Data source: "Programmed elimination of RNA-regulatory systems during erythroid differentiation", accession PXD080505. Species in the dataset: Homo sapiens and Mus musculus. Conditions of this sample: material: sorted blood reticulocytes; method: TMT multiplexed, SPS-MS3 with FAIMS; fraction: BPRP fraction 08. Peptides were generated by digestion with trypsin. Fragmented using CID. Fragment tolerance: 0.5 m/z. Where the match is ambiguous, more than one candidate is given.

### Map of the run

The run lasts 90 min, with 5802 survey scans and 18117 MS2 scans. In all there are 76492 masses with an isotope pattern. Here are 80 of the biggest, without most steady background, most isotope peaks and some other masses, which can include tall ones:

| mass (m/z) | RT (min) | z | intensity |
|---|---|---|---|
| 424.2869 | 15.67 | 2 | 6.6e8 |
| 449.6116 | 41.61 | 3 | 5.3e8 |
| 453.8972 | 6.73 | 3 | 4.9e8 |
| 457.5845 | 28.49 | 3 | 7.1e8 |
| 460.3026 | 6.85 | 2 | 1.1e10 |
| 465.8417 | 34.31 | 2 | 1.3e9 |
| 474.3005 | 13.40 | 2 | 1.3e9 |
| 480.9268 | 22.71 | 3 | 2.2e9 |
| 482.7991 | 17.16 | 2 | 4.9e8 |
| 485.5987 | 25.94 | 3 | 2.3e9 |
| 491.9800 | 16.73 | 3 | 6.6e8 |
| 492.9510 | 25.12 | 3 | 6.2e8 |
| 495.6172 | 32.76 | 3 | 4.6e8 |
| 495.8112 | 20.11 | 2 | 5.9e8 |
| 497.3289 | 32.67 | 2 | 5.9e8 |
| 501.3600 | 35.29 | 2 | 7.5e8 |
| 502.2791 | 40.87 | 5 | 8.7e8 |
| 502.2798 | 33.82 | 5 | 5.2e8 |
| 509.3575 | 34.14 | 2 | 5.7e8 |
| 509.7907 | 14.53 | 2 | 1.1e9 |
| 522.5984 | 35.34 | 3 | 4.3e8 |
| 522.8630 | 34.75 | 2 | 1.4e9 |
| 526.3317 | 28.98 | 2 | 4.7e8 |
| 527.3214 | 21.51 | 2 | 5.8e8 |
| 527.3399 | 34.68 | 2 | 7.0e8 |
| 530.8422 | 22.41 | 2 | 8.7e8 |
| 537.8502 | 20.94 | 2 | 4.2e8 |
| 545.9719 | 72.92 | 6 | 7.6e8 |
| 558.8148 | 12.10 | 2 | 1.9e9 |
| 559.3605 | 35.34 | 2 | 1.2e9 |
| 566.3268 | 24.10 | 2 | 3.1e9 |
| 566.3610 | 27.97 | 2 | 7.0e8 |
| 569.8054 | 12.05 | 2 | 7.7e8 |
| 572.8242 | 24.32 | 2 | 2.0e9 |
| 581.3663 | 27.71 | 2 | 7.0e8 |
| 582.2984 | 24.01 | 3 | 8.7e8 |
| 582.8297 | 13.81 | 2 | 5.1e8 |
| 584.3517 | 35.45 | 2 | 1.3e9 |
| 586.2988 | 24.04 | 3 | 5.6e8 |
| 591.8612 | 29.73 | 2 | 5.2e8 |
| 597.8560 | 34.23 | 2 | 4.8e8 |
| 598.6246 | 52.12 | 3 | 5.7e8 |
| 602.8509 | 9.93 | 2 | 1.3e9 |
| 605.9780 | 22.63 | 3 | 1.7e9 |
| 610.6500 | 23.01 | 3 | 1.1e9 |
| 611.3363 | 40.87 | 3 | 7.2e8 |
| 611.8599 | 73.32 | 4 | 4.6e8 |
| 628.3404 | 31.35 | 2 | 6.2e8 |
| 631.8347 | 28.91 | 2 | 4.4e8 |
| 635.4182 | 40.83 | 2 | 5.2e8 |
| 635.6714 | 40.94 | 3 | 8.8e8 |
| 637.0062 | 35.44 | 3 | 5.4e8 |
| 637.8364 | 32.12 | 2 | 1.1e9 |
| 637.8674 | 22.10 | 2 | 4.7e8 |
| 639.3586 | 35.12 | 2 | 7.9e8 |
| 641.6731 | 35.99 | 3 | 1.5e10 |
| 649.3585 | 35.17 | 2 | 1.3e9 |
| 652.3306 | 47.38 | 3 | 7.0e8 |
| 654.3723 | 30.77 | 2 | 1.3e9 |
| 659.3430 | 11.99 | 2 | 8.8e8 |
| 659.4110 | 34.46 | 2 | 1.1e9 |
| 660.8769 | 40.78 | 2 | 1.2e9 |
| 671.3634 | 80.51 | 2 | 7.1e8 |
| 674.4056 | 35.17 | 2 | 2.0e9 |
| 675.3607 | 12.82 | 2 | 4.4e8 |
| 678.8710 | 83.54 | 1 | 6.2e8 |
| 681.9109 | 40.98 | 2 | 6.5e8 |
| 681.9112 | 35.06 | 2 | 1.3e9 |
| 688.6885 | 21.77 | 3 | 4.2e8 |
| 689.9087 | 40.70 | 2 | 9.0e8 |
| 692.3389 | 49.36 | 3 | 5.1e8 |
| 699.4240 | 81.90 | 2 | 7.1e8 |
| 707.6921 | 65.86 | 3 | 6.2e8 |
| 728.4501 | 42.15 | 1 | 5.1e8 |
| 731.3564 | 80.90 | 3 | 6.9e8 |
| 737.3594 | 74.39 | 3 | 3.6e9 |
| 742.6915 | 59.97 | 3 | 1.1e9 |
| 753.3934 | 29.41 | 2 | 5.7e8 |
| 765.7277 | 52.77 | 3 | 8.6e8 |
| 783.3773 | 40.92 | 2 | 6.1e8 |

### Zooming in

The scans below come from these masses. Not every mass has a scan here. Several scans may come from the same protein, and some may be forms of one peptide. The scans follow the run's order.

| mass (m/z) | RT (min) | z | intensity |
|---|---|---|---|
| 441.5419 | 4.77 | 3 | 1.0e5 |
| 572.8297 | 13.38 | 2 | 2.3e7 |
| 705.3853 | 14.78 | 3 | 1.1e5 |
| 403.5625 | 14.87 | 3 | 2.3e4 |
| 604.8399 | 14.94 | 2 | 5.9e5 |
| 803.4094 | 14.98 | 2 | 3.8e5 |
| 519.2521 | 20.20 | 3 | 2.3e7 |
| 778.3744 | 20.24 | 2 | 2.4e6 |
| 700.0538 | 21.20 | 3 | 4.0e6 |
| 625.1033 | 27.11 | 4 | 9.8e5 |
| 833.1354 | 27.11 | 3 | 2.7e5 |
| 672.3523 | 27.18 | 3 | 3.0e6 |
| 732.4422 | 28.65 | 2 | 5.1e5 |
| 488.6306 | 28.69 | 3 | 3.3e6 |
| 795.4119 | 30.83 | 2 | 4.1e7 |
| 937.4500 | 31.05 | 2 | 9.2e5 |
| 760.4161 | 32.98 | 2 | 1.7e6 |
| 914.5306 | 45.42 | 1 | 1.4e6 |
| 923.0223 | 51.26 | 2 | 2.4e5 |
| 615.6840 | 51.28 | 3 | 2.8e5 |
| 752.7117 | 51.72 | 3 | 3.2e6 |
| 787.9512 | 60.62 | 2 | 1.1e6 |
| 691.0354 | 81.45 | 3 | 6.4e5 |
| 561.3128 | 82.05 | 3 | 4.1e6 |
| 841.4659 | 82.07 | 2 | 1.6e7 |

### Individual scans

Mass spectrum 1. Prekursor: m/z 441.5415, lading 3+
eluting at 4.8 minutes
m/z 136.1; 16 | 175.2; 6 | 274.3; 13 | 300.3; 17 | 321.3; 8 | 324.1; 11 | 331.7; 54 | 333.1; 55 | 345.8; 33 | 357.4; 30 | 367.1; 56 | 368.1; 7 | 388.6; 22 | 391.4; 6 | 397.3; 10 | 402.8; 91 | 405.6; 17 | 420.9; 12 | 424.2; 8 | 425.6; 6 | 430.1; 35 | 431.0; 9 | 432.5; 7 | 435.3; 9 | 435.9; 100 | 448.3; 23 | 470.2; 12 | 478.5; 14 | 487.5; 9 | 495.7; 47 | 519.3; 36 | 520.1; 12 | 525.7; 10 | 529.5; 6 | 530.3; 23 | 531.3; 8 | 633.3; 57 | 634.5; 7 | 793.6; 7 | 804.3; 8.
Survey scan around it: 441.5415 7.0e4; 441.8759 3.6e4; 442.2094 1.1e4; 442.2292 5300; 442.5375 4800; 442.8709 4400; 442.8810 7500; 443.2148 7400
Peaks accounted for: y1 +R (175.2); y3 +TG (333.1); y4 +D (448.3); y5 +A (519.3); y6 +N (633.3); y7 +C[Carbamidomethyl] (793.6); y7++ (397.3); y8++ +Y (478.5); b1 +[TMT6plex]-H (367.1); b2 +Y (530.3); b3++ +C[Carbamidomethyl] (345.8); b4 +N (804.3); b4++ (402.8); b6++ +AD (495.7); y7-NH3++ or y7-H2O++ (388.6); p-H2O+++ (435.9); Y immonium (136.1); b1 iso1 (368.1); y5 iso1 (520.1); b2 iso1 (531.3)
Rank 1: [TMT6plex]-HYC[Carbamidomethyl]NADTGR
How sure: 0.99
From: Kinetochore-associated protein 1 (Kntc1, Q8C3Y4)

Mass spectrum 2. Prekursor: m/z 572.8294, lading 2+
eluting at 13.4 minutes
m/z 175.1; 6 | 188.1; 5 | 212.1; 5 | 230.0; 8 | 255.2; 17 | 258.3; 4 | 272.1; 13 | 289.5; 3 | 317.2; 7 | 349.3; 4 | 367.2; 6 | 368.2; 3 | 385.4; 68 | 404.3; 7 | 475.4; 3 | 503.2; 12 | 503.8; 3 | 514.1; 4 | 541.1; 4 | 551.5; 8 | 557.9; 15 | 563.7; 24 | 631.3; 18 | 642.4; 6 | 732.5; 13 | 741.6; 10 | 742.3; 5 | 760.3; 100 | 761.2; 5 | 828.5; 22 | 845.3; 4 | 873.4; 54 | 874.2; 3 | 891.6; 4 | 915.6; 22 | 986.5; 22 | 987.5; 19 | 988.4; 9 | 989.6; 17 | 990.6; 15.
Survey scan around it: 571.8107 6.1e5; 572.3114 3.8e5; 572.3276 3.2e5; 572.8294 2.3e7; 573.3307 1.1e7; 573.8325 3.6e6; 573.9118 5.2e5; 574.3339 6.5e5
Peaks accounted for: y1 +R (175.1); y2 +P (272.1); y3 +I (385.4); y4 +E (514.1); y5 +Q (642.4); y6 +V (741.6); y7 +S (828.5); b1 +[TMT6plex]-S (317.2); b2 +S (404.3); b3 +V (503.2); b4 +Q (631.3); b5 +E (760.3); b6 +I (873.4); y2-NH3 (255.2); y3-H2O (367.2); a3 (475.4); a5 (732.5); p-H2O++ (563.7); b5 iso1 (761.2)
Rank 1: [TMT6plex]-SSVQEIPR
How sure: 0.99
From: F-box only protein 30 (Fbxo30, Q8BJL1)

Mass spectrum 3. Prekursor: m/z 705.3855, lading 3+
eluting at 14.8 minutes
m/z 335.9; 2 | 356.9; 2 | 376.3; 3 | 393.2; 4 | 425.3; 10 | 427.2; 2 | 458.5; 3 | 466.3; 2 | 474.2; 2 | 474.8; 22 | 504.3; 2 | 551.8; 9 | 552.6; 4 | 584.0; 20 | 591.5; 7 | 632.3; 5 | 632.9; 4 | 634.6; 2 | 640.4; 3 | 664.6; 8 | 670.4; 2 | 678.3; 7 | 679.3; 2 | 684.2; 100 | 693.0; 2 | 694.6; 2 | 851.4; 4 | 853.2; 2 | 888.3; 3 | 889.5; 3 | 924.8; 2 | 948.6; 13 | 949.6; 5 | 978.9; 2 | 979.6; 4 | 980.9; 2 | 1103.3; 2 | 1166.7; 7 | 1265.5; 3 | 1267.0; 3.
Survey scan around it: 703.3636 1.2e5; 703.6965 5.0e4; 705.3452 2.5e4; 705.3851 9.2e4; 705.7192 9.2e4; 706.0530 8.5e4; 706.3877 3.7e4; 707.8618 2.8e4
Peaks accounted for: y1 +K[TMT6plex] (376.3); y3 +SQ (591.5); y5 +PY (851.4); y6 +P (948.6); y6++ (474.8); y9 +STE (1265.5); b3++ +[TMT6plex]-K[TMT6plex]M[Oxidation]D (425.3); b6 +STE (1166.7); b6++ (584.0); b7++ +P (632.3); y6 iso1 (949.6)
Rank 1: [TMT6plex]-K[TMT6plex]M[Oxidation]DSTEPPYSQK[TMT6plex]
How sure: 0.99
From: Elongation factor 1-alpha 1 (Eef1a1, P10126) (or a close relative)

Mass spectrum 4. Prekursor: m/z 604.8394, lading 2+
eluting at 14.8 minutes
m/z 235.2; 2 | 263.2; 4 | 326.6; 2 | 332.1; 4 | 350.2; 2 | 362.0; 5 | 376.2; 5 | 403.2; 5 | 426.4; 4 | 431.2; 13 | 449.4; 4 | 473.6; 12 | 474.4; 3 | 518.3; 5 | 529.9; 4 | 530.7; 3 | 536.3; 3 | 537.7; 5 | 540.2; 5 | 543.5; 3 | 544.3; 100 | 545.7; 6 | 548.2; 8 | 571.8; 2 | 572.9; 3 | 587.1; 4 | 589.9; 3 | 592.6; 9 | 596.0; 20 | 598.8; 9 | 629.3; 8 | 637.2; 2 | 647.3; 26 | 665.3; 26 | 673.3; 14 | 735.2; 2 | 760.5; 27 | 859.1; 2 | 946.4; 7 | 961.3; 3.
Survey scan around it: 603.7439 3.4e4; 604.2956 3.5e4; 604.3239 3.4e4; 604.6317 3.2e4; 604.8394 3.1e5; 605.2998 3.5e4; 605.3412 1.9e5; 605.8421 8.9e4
Peaks accounted for: y1 +K[TMT6plex] (376.2); y3 +PA (544.3); y4 +E (673.3); y5 +S (760.5); y7 +SV (946.4); y7++ (473.6); b2 +YV (263.2); b3 +S (350.2); b4 +V (449.4); b5 +S (536.3); b6 +E (665.3); b3-H2O (332.1); b4-H2O (431.2); b5-H2O (518.3); b6-H2O (647.3); a2 (235.2); p-H2O++ (596.0)
Rank 1: YVSVSEPAK[TMT6plex]
How sure: 0.99
From: Phospholipase A-2-activating protein (Plaa, P27612)

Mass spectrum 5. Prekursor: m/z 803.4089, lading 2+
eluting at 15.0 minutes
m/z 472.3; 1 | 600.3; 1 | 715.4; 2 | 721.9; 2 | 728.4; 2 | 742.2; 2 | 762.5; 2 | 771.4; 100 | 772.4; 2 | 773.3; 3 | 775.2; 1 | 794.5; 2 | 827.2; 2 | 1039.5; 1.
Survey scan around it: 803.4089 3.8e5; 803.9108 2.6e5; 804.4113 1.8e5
Peaks accounted for: no assignments
Rank 1: [TMT6plex]-ELQQVM[Oxidation]EAQER
How sure: 0.90
From: Guanylate-binding protein 7 (Gbp7, Q91Z40)

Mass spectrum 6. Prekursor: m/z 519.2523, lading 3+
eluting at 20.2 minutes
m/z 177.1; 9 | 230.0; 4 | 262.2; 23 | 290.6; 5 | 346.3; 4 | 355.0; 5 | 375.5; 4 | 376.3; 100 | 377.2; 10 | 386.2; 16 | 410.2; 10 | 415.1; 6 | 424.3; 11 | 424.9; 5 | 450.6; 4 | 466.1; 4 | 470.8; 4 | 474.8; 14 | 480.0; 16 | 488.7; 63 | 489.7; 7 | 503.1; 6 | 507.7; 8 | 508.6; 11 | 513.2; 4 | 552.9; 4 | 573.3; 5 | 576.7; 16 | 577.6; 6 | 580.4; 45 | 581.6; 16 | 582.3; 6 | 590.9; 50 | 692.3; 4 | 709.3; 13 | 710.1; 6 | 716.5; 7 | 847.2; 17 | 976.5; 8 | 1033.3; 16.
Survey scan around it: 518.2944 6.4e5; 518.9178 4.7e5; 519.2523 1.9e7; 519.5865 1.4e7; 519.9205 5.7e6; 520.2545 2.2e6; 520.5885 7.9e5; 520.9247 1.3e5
Peaks accounted for: y1 +K[TMT6plex] (376.3); y2++ +F (262.2); y3 +G (580.4); y4 +E (709.3); b6 (716.5); b7 +M (847.2); b7++ (424.3); b8 +E (976.5); b8++ (488.7); b9 +G (1033.3); b10++ +F (590.9); b9-H2O++ or b9-NH3++ (508.6); y1 iso1 (377.2); y3 iso1 (581.6)
Rank 1: TADHQYMEGFK[TMT6plex]
How sure: 0.99
From: Hsp90 co-chaperone Cdc37 (Cdc37, Q61081)

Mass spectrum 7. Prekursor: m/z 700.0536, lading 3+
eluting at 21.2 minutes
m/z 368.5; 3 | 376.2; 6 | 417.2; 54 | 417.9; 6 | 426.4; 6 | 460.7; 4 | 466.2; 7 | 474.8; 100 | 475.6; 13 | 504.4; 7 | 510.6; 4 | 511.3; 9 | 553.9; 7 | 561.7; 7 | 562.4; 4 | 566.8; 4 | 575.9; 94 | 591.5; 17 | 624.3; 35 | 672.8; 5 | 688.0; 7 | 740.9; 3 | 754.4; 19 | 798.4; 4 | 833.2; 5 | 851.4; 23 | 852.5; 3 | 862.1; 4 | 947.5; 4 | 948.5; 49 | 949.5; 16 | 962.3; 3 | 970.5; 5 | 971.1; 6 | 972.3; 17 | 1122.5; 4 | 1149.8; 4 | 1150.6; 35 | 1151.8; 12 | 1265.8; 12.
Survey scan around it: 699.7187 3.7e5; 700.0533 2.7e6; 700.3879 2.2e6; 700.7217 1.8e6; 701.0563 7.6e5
Compared with scan 3, the neutral mass is about 16.00 Da lighter. Shared peaks include scan 3's y1, y3, y5, y6, y6++ and y9. Moved by the same mass, divided by the ion's charge: that scan's b3++ to 417.2, b6 to 1150.6, b6++ to 575.9, b7++ to 624.3.
Peaks accounted for: y1 +K[TMT6plex] (376.2); y2 +Q (504.4); y3 +S (591.5); y5 +PY (851.4); y5++ (426.4); y6 +P (948.5); y6++ (474.8); y9 +STE (1265.8); b3++ +[TMT6plex]-K[TMT6plex]MD (417.2); b5++ +ST (511.3); b6 +E (1150.6); b6++ (575.9); b7++ +P (624.3); b8++ +P (672.8); b11++ +YSQ (862.1); b6-H2O++ (566.8); y4 or b9++ (754.4); y5 iso1 (852.5); y6 iso1 (949.5); b6 iso1 (1151.8)
Rank 1: [TMT6plex]-K[TMT6plex]MDSTEPPYSQK[TMT6plex]
How sure: 0.99
From: Elongation factor 1-alpha 1 (Eef1a1, P10126) (or a close relative)

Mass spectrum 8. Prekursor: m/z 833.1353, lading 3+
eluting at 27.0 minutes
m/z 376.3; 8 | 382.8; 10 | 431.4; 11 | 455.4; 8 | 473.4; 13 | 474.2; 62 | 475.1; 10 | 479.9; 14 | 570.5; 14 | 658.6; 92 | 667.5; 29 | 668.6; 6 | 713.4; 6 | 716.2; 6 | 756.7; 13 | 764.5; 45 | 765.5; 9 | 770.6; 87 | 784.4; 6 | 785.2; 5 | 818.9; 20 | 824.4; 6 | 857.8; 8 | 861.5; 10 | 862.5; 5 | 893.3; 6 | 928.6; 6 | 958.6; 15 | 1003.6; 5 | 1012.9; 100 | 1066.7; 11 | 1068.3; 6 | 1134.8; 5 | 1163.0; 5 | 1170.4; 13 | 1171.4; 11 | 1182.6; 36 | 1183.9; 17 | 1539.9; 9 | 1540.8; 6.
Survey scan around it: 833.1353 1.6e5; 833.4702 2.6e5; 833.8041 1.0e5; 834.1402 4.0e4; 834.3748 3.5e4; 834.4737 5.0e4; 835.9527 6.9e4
Peaks accounted for: y1 +K[TMT6plex] (376.3); y2 +P (473.4); y3 +P (570.5); y4 +P (667.5); y5 +P (764.5); y5++ (382.8); y6 +P (861.5); y6++ (431.4); y7 +P (958.6); y7++ (479.9); y8++ +K[TMT6plex] (658.6); y9++ +D (716.2); y12++ +GPE (857.8); y13++ +A (893.3); y14++ +A (928.6); b2 +[TMT6plex]-ED (474.2); b5 +PAA (713.4); b6 +A (784.4); b10 (1182.6); b11 +K[TMT6plex] (1539.9); b11++ (770.6); b12++ +P (818.9); y2-H2O (455.4); y16-H2O++ (1003.6); b7-NH3 (824.4); y16++ or b16++ (1012.9); b2 iso1 (475.1); y4 iso1 (668.6); y5 iso1 (765.5); y6 iso1 (862.5); b11 iso1 (1540.8)
Rank 1: [TMT6plex]-EDPAAAGPEDK[TMT6plex]PPPPPPK[TMT6plex]
How sure: 0.99
From: La ribonucleoprotein 1B (Larp1b, F6U5V1)

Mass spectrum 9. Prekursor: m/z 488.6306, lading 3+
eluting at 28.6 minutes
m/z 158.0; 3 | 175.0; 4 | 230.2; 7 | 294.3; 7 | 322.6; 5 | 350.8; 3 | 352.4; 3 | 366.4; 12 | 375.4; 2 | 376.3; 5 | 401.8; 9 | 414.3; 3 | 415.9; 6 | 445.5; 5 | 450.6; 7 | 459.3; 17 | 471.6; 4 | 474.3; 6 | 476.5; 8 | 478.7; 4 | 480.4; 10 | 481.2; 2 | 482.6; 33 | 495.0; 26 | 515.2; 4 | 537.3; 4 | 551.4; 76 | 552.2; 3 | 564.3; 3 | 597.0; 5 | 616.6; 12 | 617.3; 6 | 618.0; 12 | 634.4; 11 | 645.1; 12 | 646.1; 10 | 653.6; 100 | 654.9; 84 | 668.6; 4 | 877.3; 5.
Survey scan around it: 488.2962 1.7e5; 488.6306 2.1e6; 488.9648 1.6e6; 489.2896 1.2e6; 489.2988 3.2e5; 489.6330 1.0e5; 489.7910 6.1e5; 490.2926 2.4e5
Peaks accounted for: y1 +R (175.0); y4 +LMG (476.5); y6 +SA (634.4); y9 +GSV (877.3); b1++ +[TMT6plex]-K[TMT6plex] (294.3); b3++ +GS (366.4); b4++ +V (415.9); b6++ +SA (495.0); b7++ +L (551.4); y8-H2O++ (401.8); b5++ or y4-NH3 (459.3); a2 or b8++ (616.6); p-H2O+++ (482.6)
Rank 1: [TMT6plex]-K[TMT6plex]GSVSALMGR
How sure: 0.99
From: Cullin-4A (Cul4a, Q3TCH7)

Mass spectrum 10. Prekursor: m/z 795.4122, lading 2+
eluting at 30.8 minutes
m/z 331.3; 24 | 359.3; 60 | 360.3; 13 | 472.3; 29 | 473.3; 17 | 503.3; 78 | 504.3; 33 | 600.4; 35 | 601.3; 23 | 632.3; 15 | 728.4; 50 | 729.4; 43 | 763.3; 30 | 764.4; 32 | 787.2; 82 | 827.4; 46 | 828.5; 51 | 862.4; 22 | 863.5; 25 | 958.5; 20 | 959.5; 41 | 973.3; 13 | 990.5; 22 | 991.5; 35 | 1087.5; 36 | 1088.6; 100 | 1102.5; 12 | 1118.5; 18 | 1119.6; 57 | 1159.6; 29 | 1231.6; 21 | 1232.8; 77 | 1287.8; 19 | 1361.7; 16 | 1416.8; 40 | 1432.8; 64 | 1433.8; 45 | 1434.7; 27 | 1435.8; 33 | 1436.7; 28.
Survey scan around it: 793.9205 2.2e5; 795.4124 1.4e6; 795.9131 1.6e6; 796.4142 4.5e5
Peaks accounted for: y4 (503.3); y5 +E (632.3); y6 +M (763.3); y7 +V (862.4); y8 +Q (990.5); y9 +Q (1118.5); y10 +L (1231.6); b1 +[TMT6plex]-E (359.3); b2 +L (472.3); b3 +Q (600.4); b4 +Q (728.4); b5 +V (827.4); b6 +M (958.5); b7 +E (1087.5); y8-NH3 (973.3); a1 (331.3); p-NH3++ (787.2); b1 iso1 (360.3); y4 iso1 (504.3)
Rank 1: [TMT6plex]-ELQQVMEAQER
How sure: 0.99
From: Guanylate-binding protein 7 (Gbp7, Q91Z40)

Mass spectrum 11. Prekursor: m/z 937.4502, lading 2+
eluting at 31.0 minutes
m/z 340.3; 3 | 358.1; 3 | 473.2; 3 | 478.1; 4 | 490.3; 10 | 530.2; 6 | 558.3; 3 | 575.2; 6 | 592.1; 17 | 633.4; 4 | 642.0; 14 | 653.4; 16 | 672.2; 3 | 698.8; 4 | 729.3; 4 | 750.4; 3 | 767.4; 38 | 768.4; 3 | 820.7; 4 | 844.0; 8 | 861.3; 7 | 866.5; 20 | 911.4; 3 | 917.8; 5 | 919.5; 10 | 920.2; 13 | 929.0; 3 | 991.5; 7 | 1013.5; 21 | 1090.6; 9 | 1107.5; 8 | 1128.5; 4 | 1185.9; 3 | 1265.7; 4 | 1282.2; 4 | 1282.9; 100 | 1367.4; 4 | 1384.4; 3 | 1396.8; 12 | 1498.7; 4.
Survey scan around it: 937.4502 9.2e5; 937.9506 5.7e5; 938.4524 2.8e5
Peaks accounted for: y2 +NK[TMT6plex] (490.3); y3 +Y (653.4); y4 +N (767.4); y5 +V (866.5); y6 +F (1013.5); y7 +D (1128.5); y9 +PG (1282.9); y9++ (642.0); y10 +N (1396.8); y10++ (698.8); y12++ +NE (820.7); b4 (478.1); b5 +N (592.1); b8 +PGD (861.3); b10 +FV (1107.5); b12 +NY (1384.4); b13 +N (1498.7); y2-NH3 (473.2); y4-NH3 (750.4); y9-NH3 (1265.7); b5-NH3 (575.2); b6-NH3 (672.2); b7-NH3 (729.3); b9-NH3 (991.5); b10-NH3 (1090.6); b12-NH3 (1367.4); y4 iso1 (768.4)
Rank 1: YANENPGDFVNYNK[TMT6plex]
How sure: 0.99
From: Inactive phospholipase C-like protein 2 (Plcl2, Q8K394)

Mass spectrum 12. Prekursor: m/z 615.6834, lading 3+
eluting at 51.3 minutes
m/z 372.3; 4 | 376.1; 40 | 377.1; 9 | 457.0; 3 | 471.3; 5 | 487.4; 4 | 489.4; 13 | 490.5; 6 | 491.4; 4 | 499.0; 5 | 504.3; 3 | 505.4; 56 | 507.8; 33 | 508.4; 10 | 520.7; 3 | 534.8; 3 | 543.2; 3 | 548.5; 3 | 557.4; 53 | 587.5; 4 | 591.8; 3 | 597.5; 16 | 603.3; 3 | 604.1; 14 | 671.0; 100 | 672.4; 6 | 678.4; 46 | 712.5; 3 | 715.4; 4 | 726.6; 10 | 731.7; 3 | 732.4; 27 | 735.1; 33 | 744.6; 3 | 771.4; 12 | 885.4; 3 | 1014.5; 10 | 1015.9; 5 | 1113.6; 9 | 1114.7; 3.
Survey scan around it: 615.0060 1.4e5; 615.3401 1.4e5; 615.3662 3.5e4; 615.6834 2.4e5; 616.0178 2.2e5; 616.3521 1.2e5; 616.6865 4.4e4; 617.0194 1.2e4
Peaks accounted for: y1 +K[TMT6plex] (376.1); y2 +E (505.4); y4 +NL (732.4); y8++ (587.5); b3 +[TMT6plex]-EIA (543.2); b4 +E (672.4); b5 +V (771.4); b6 +N (885.4); b7 +E (1014.5); b7++ (507.8); b8 +V (1113.6); b8++ (557.4); b10++ +NL (671.0); y2-H2O (487.4); y4-NH3 (715.4); y10-H2O++ (678.4); b7-H2O++ (499.0); b8-H2O++ (548.5); b11-H2O++ (726.6); b11++ or y11-H2O++ (735.1); y1 iso1 (377.1); b8 iso1 (1114.7)
Rank 1: [TMT6plex]-EIAEVNEVNLEK[TMT6plex]
How sure: 0.99
From: Kinetochore-associated protein 1 (Kntc1, Q8C3Y4)

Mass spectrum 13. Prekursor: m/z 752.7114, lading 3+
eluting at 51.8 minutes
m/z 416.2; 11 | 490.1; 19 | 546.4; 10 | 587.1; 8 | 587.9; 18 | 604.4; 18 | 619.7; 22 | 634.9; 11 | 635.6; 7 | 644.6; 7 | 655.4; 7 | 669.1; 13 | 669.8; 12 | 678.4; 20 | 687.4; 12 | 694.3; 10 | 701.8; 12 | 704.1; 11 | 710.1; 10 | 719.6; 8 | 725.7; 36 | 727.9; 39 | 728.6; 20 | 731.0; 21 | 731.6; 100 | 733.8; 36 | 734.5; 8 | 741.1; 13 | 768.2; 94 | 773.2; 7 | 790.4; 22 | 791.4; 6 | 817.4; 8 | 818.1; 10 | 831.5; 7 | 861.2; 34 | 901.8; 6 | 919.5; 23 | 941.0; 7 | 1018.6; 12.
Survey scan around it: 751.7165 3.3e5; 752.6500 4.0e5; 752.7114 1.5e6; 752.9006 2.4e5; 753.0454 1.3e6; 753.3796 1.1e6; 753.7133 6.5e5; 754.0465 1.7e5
Peaks accounted for: y3 +NNK[TMT6plex] (604.4); y4 +W (790.4); y5 +E (919.5); y6 +V (1018.6); b4 (694.3); b5 +H (831.5); b5++ (416.2); b7++ +M[Oxidation]L (546.4); b8++ +M[Oxidation] (619.7); b10++ +VE (733.8); b13++ +WNN (941.0); b11-H2O++ (818.1); y4 iso1 (791.4)
Rank 1: [TMT6plex]-TFTDHM[Oxidation]LM[Oxidation]VEWNNK[TMT6plex]
How sure: 0.99
From: Branched-chain-amino-acid aminotransferase, mitochondrial (Bcat2, O35855)

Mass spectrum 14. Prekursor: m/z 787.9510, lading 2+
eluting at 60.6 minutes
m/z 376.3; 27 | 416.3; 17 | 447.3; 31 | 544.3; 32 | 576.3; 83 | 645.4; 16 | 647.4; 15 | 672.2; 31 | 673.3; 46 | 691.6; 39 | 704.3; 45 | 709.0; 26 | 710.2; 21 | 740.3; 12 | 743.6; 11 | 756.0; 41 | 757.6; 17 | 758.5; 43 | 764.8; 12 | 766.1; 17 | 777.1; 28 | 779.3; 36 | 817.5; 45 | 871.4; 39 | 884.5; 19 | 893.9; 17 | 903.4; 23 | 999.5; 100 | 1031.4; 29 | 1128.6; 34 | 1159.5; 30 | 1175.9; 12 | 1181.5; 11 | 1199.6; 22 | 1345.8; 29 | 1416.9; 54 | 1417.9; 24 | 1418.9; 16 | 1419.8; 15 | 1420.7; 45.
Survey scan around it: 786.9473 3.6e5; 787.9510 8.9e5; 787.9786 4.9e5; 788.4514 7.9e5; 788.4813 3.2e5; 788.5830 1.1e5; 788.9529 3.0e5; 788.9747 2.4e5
Peaks accounted for: y1 +K[TMT6plex] (376.3); y2 +A (447.3); y3 +E (576.3); y4 +D (691.6); y6 +LV (903.4); y7 +Q (1031.4); y8 +Q (1159.5); b1 +[TMT6plex]-W (416.3); b2 +Q (544.3); b3 +Q (672.2); b5 +LV (884.5); b6 +D (999.5); b7 +E (1128.6); b8 +A (1199.6); b8-H2O (1181.5); p-H2O++ (779.3)
Rank 1: [TMT6plex]-WQQLVDEAK[TMT6plex]
How sure: 0.99
From: Kinetochore-associated protein 1 (Kntc1, Q8C3Y4)

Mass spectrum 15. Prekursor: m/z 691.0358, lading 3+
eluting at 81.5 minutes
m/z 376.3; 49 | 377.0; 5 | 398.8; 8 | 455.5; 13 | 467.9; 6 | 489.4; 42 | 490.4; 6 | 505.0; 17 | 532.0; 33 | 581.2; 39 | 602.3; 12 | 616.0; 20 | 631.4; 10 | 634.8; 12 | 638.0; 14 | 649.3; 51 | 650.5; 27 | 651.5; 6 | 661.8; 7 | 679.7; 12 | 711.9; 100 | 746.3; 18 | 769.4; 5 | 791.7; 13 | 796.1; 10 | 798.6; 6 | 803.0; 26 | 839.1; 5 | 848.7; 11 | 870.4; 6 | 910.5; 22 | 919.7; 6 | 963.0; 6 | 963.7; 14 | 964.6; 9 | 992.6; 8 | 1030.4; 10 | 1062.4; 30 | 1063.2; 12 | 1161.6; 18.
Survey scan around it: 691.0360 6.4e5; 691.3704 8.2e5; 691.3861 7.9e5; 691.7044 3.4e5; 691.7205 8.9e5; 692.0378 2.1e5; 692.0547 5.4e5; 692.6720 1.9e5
Peaks accounted for: y1 +K[TMT6plex] (376.3); y2 +L (489.4); y3 +C[Carbamidomethyl] (649.3); y4++ +F (398.8); y5 +N (910.5); b7 (1062.4); b7++ (532.0); b8 +V (1161.6); b8++ (581.2); b10++ +NF (711.9); b12++ +C[Carbamidomethyl]L (848.7); y3-H2O (631.4); y6-NH3 (992.6); b11++ or y11-H2O++ (791.7); y2 iso1 (490.4); b7 iso1 (1063.2)
Rank 1: [TMT6plex]-IQDDDFVVNFC[Carbamidomethyl]LK[TMT6plex]
How sure: 0.99
From: Kinetochore-associated protein 1 (Kntc1, Q8C3Y4)

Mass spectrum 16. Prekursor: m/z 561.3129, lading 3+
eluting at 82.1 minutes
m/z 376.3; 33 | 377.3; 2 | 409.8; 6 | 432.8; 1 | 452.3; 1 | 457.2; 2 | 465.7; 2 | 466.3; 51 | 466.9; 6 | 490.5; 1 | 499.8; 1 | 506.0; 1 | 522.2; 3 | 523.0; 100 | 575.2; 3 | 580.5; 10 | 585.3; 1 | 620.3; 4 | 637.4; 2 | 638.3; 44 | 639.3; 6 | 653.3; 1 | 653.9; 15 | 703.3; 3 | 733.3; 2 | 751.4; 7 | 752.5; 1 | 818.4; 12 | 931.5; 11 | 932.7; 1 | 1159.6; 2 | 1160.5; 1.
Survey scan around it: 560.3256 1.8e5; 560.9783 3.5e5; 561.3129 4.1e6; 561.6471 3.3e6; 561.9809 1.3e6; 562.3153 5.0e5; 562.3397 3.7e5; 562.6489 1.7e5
Peaks accounted for: y1 +K[TMT6plex] (376.3); y3 +DF (638.3); y4 +L (751.4); b3 +[TMT6plex]-DMV (575.2); b4 +Q (703.3); b5 +D (818.4); b5++ (409.8); b6 +L (931.5); b6++ (466.3); b7++ +L (523.0); b8 +D (1159.6); b8++ (580.5); b9++ +F (653.9); y3-H2O (620.3); y4-H2O (733.3); b6-H2O++ (457.2); y1 iso1 (377.3); y3 iso1 (639.3); y4 iso1 (752.5); b6 iso1 (932.7); b8 iso1 (1160.5)
Rank 1: [TMT6plex]-DMVQDLLDFK[TMT6plex]
How sure: 0.99
From: Cullin-4A (Cul4a, Q3TCH7)

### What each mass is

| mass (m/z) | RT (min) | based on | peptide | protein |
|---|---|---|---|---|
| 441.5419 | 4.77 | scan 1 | [TMT6plex]-HYC[Carbamidomethyl]NADTGR | Kntc1 |
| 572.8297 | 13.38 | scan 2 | [TMT6plex]-SSVQEIPR | Fbxo30 |
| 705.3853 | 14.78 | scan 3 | [TMT6plex]-K[TMT6plex]M[Oxidation]DSTEPPYSQK[TMT6plex] | Eef1a1 (or a close relative) |
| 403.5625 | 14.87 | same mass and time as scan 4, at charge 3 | YVSVSEPAK[TMT6plex] | Plaa |
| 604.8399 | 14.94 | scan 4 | YVSVSEPAK[TMT6plex] | Plaa |
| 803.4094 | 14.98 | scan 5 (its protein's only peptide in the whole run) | [TMT6plex]-ELQQVM[Oxidation]EAQER | Gbp7 (rests on one peptide) |
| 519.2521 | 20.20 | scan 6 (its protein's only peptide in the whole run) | TADHQYMEGFK[TMT6plex] | Cdc37 (rests on one peptide) |
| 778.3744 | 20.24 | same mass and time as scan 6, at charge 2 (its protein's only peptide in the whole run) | TADHQYMEGFK[TMT6plex] | Cdc37 (rests on one peptide) |
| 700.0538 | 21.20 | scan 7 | [TMT6plex]-K[TMT6plex]MDSTEPPYSQK[TMT6plex] | Eef1a1 (or a close relative) |
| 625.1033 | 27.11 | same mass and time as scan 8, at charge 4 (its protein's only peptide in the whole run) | [TMT6plex]-EDPAAAGPEDK[TMT6plex]PPPPPPK[TMT6plex] | Larp1b (rests on one peptide) |
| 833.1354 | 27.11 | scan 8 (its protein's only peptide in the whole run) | [TMT6plex]-EDPAAAGPEDK[TMT6plex]PPPPPPK[TMT6plex] | Larp1b (rests on one peptide) |
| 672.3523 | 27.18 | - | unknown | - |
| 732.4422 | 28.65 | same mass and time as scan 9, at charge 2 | [TMT6plex]-K[TMT6plex]GSVSALMGR | Cul4a |
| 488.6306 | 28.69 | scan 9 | [TMT6plex]-K[TMT6plex]GSVSALMGR | Cul4a |
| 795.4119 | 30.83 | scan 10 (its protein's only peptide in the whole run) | [TMT6plex]-ELQQVMEAQER | Gbp7 (rests on one peptide) |
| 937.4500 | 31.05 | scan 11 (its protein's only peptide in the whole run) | YANENPGDFVNYNK[TMT6plex] | Plcl2 (rests on one peptide) |
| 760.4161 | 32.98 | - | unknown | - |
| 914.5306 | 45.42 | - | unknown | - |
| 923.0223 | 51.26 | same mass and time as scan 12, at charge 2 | [TMT6plex]-EIAEVNEVNLEK[TMT6plex] | Kntc1 |
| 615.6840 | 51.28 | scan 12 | [TMT6plex]-EIAEVNEVNLEK[TMT6plex] | Kntc1 |
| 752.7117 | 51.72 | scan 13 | [TMT6plex]-TFTDHM[Oxidation]LM[Oxidation]VEWNNK[TMT6plex] | Bcat2 |
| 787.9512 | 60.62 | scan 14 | [TMT6plex]-WQQLVDEAK[TMT6plex] | Kntc1 |
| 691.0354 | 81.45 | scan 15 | [TMT6plex]-IQDDDFVVNFC[Carbamidomethyl]LK[TMT6plex] | Kntc1 |
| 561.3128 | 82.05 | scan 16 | [TMT6plex]-DMVQDLLDFK[TMT6plex] | Cul4a |
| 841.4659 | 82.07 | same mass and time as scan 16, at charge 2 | [TMT6plex]-DMVQDLLDFK[TMT6plex] | Cul4a |

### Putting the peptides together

- Scans 1, 12, 14 and 15: 4 peptides of Kinetochore-associated protein 1 (Kntc1, Q8C3Y4). These scans cover residues 452-460, 466-478, 1093-1101 and 1802-1813 of its 2207 residues.
- Scans 9 and 16: 2 peptides of Cullin-4A (Cul4a, Q3TCH7). These scans cover residues 8-17 and 360-369 of its 759 residues.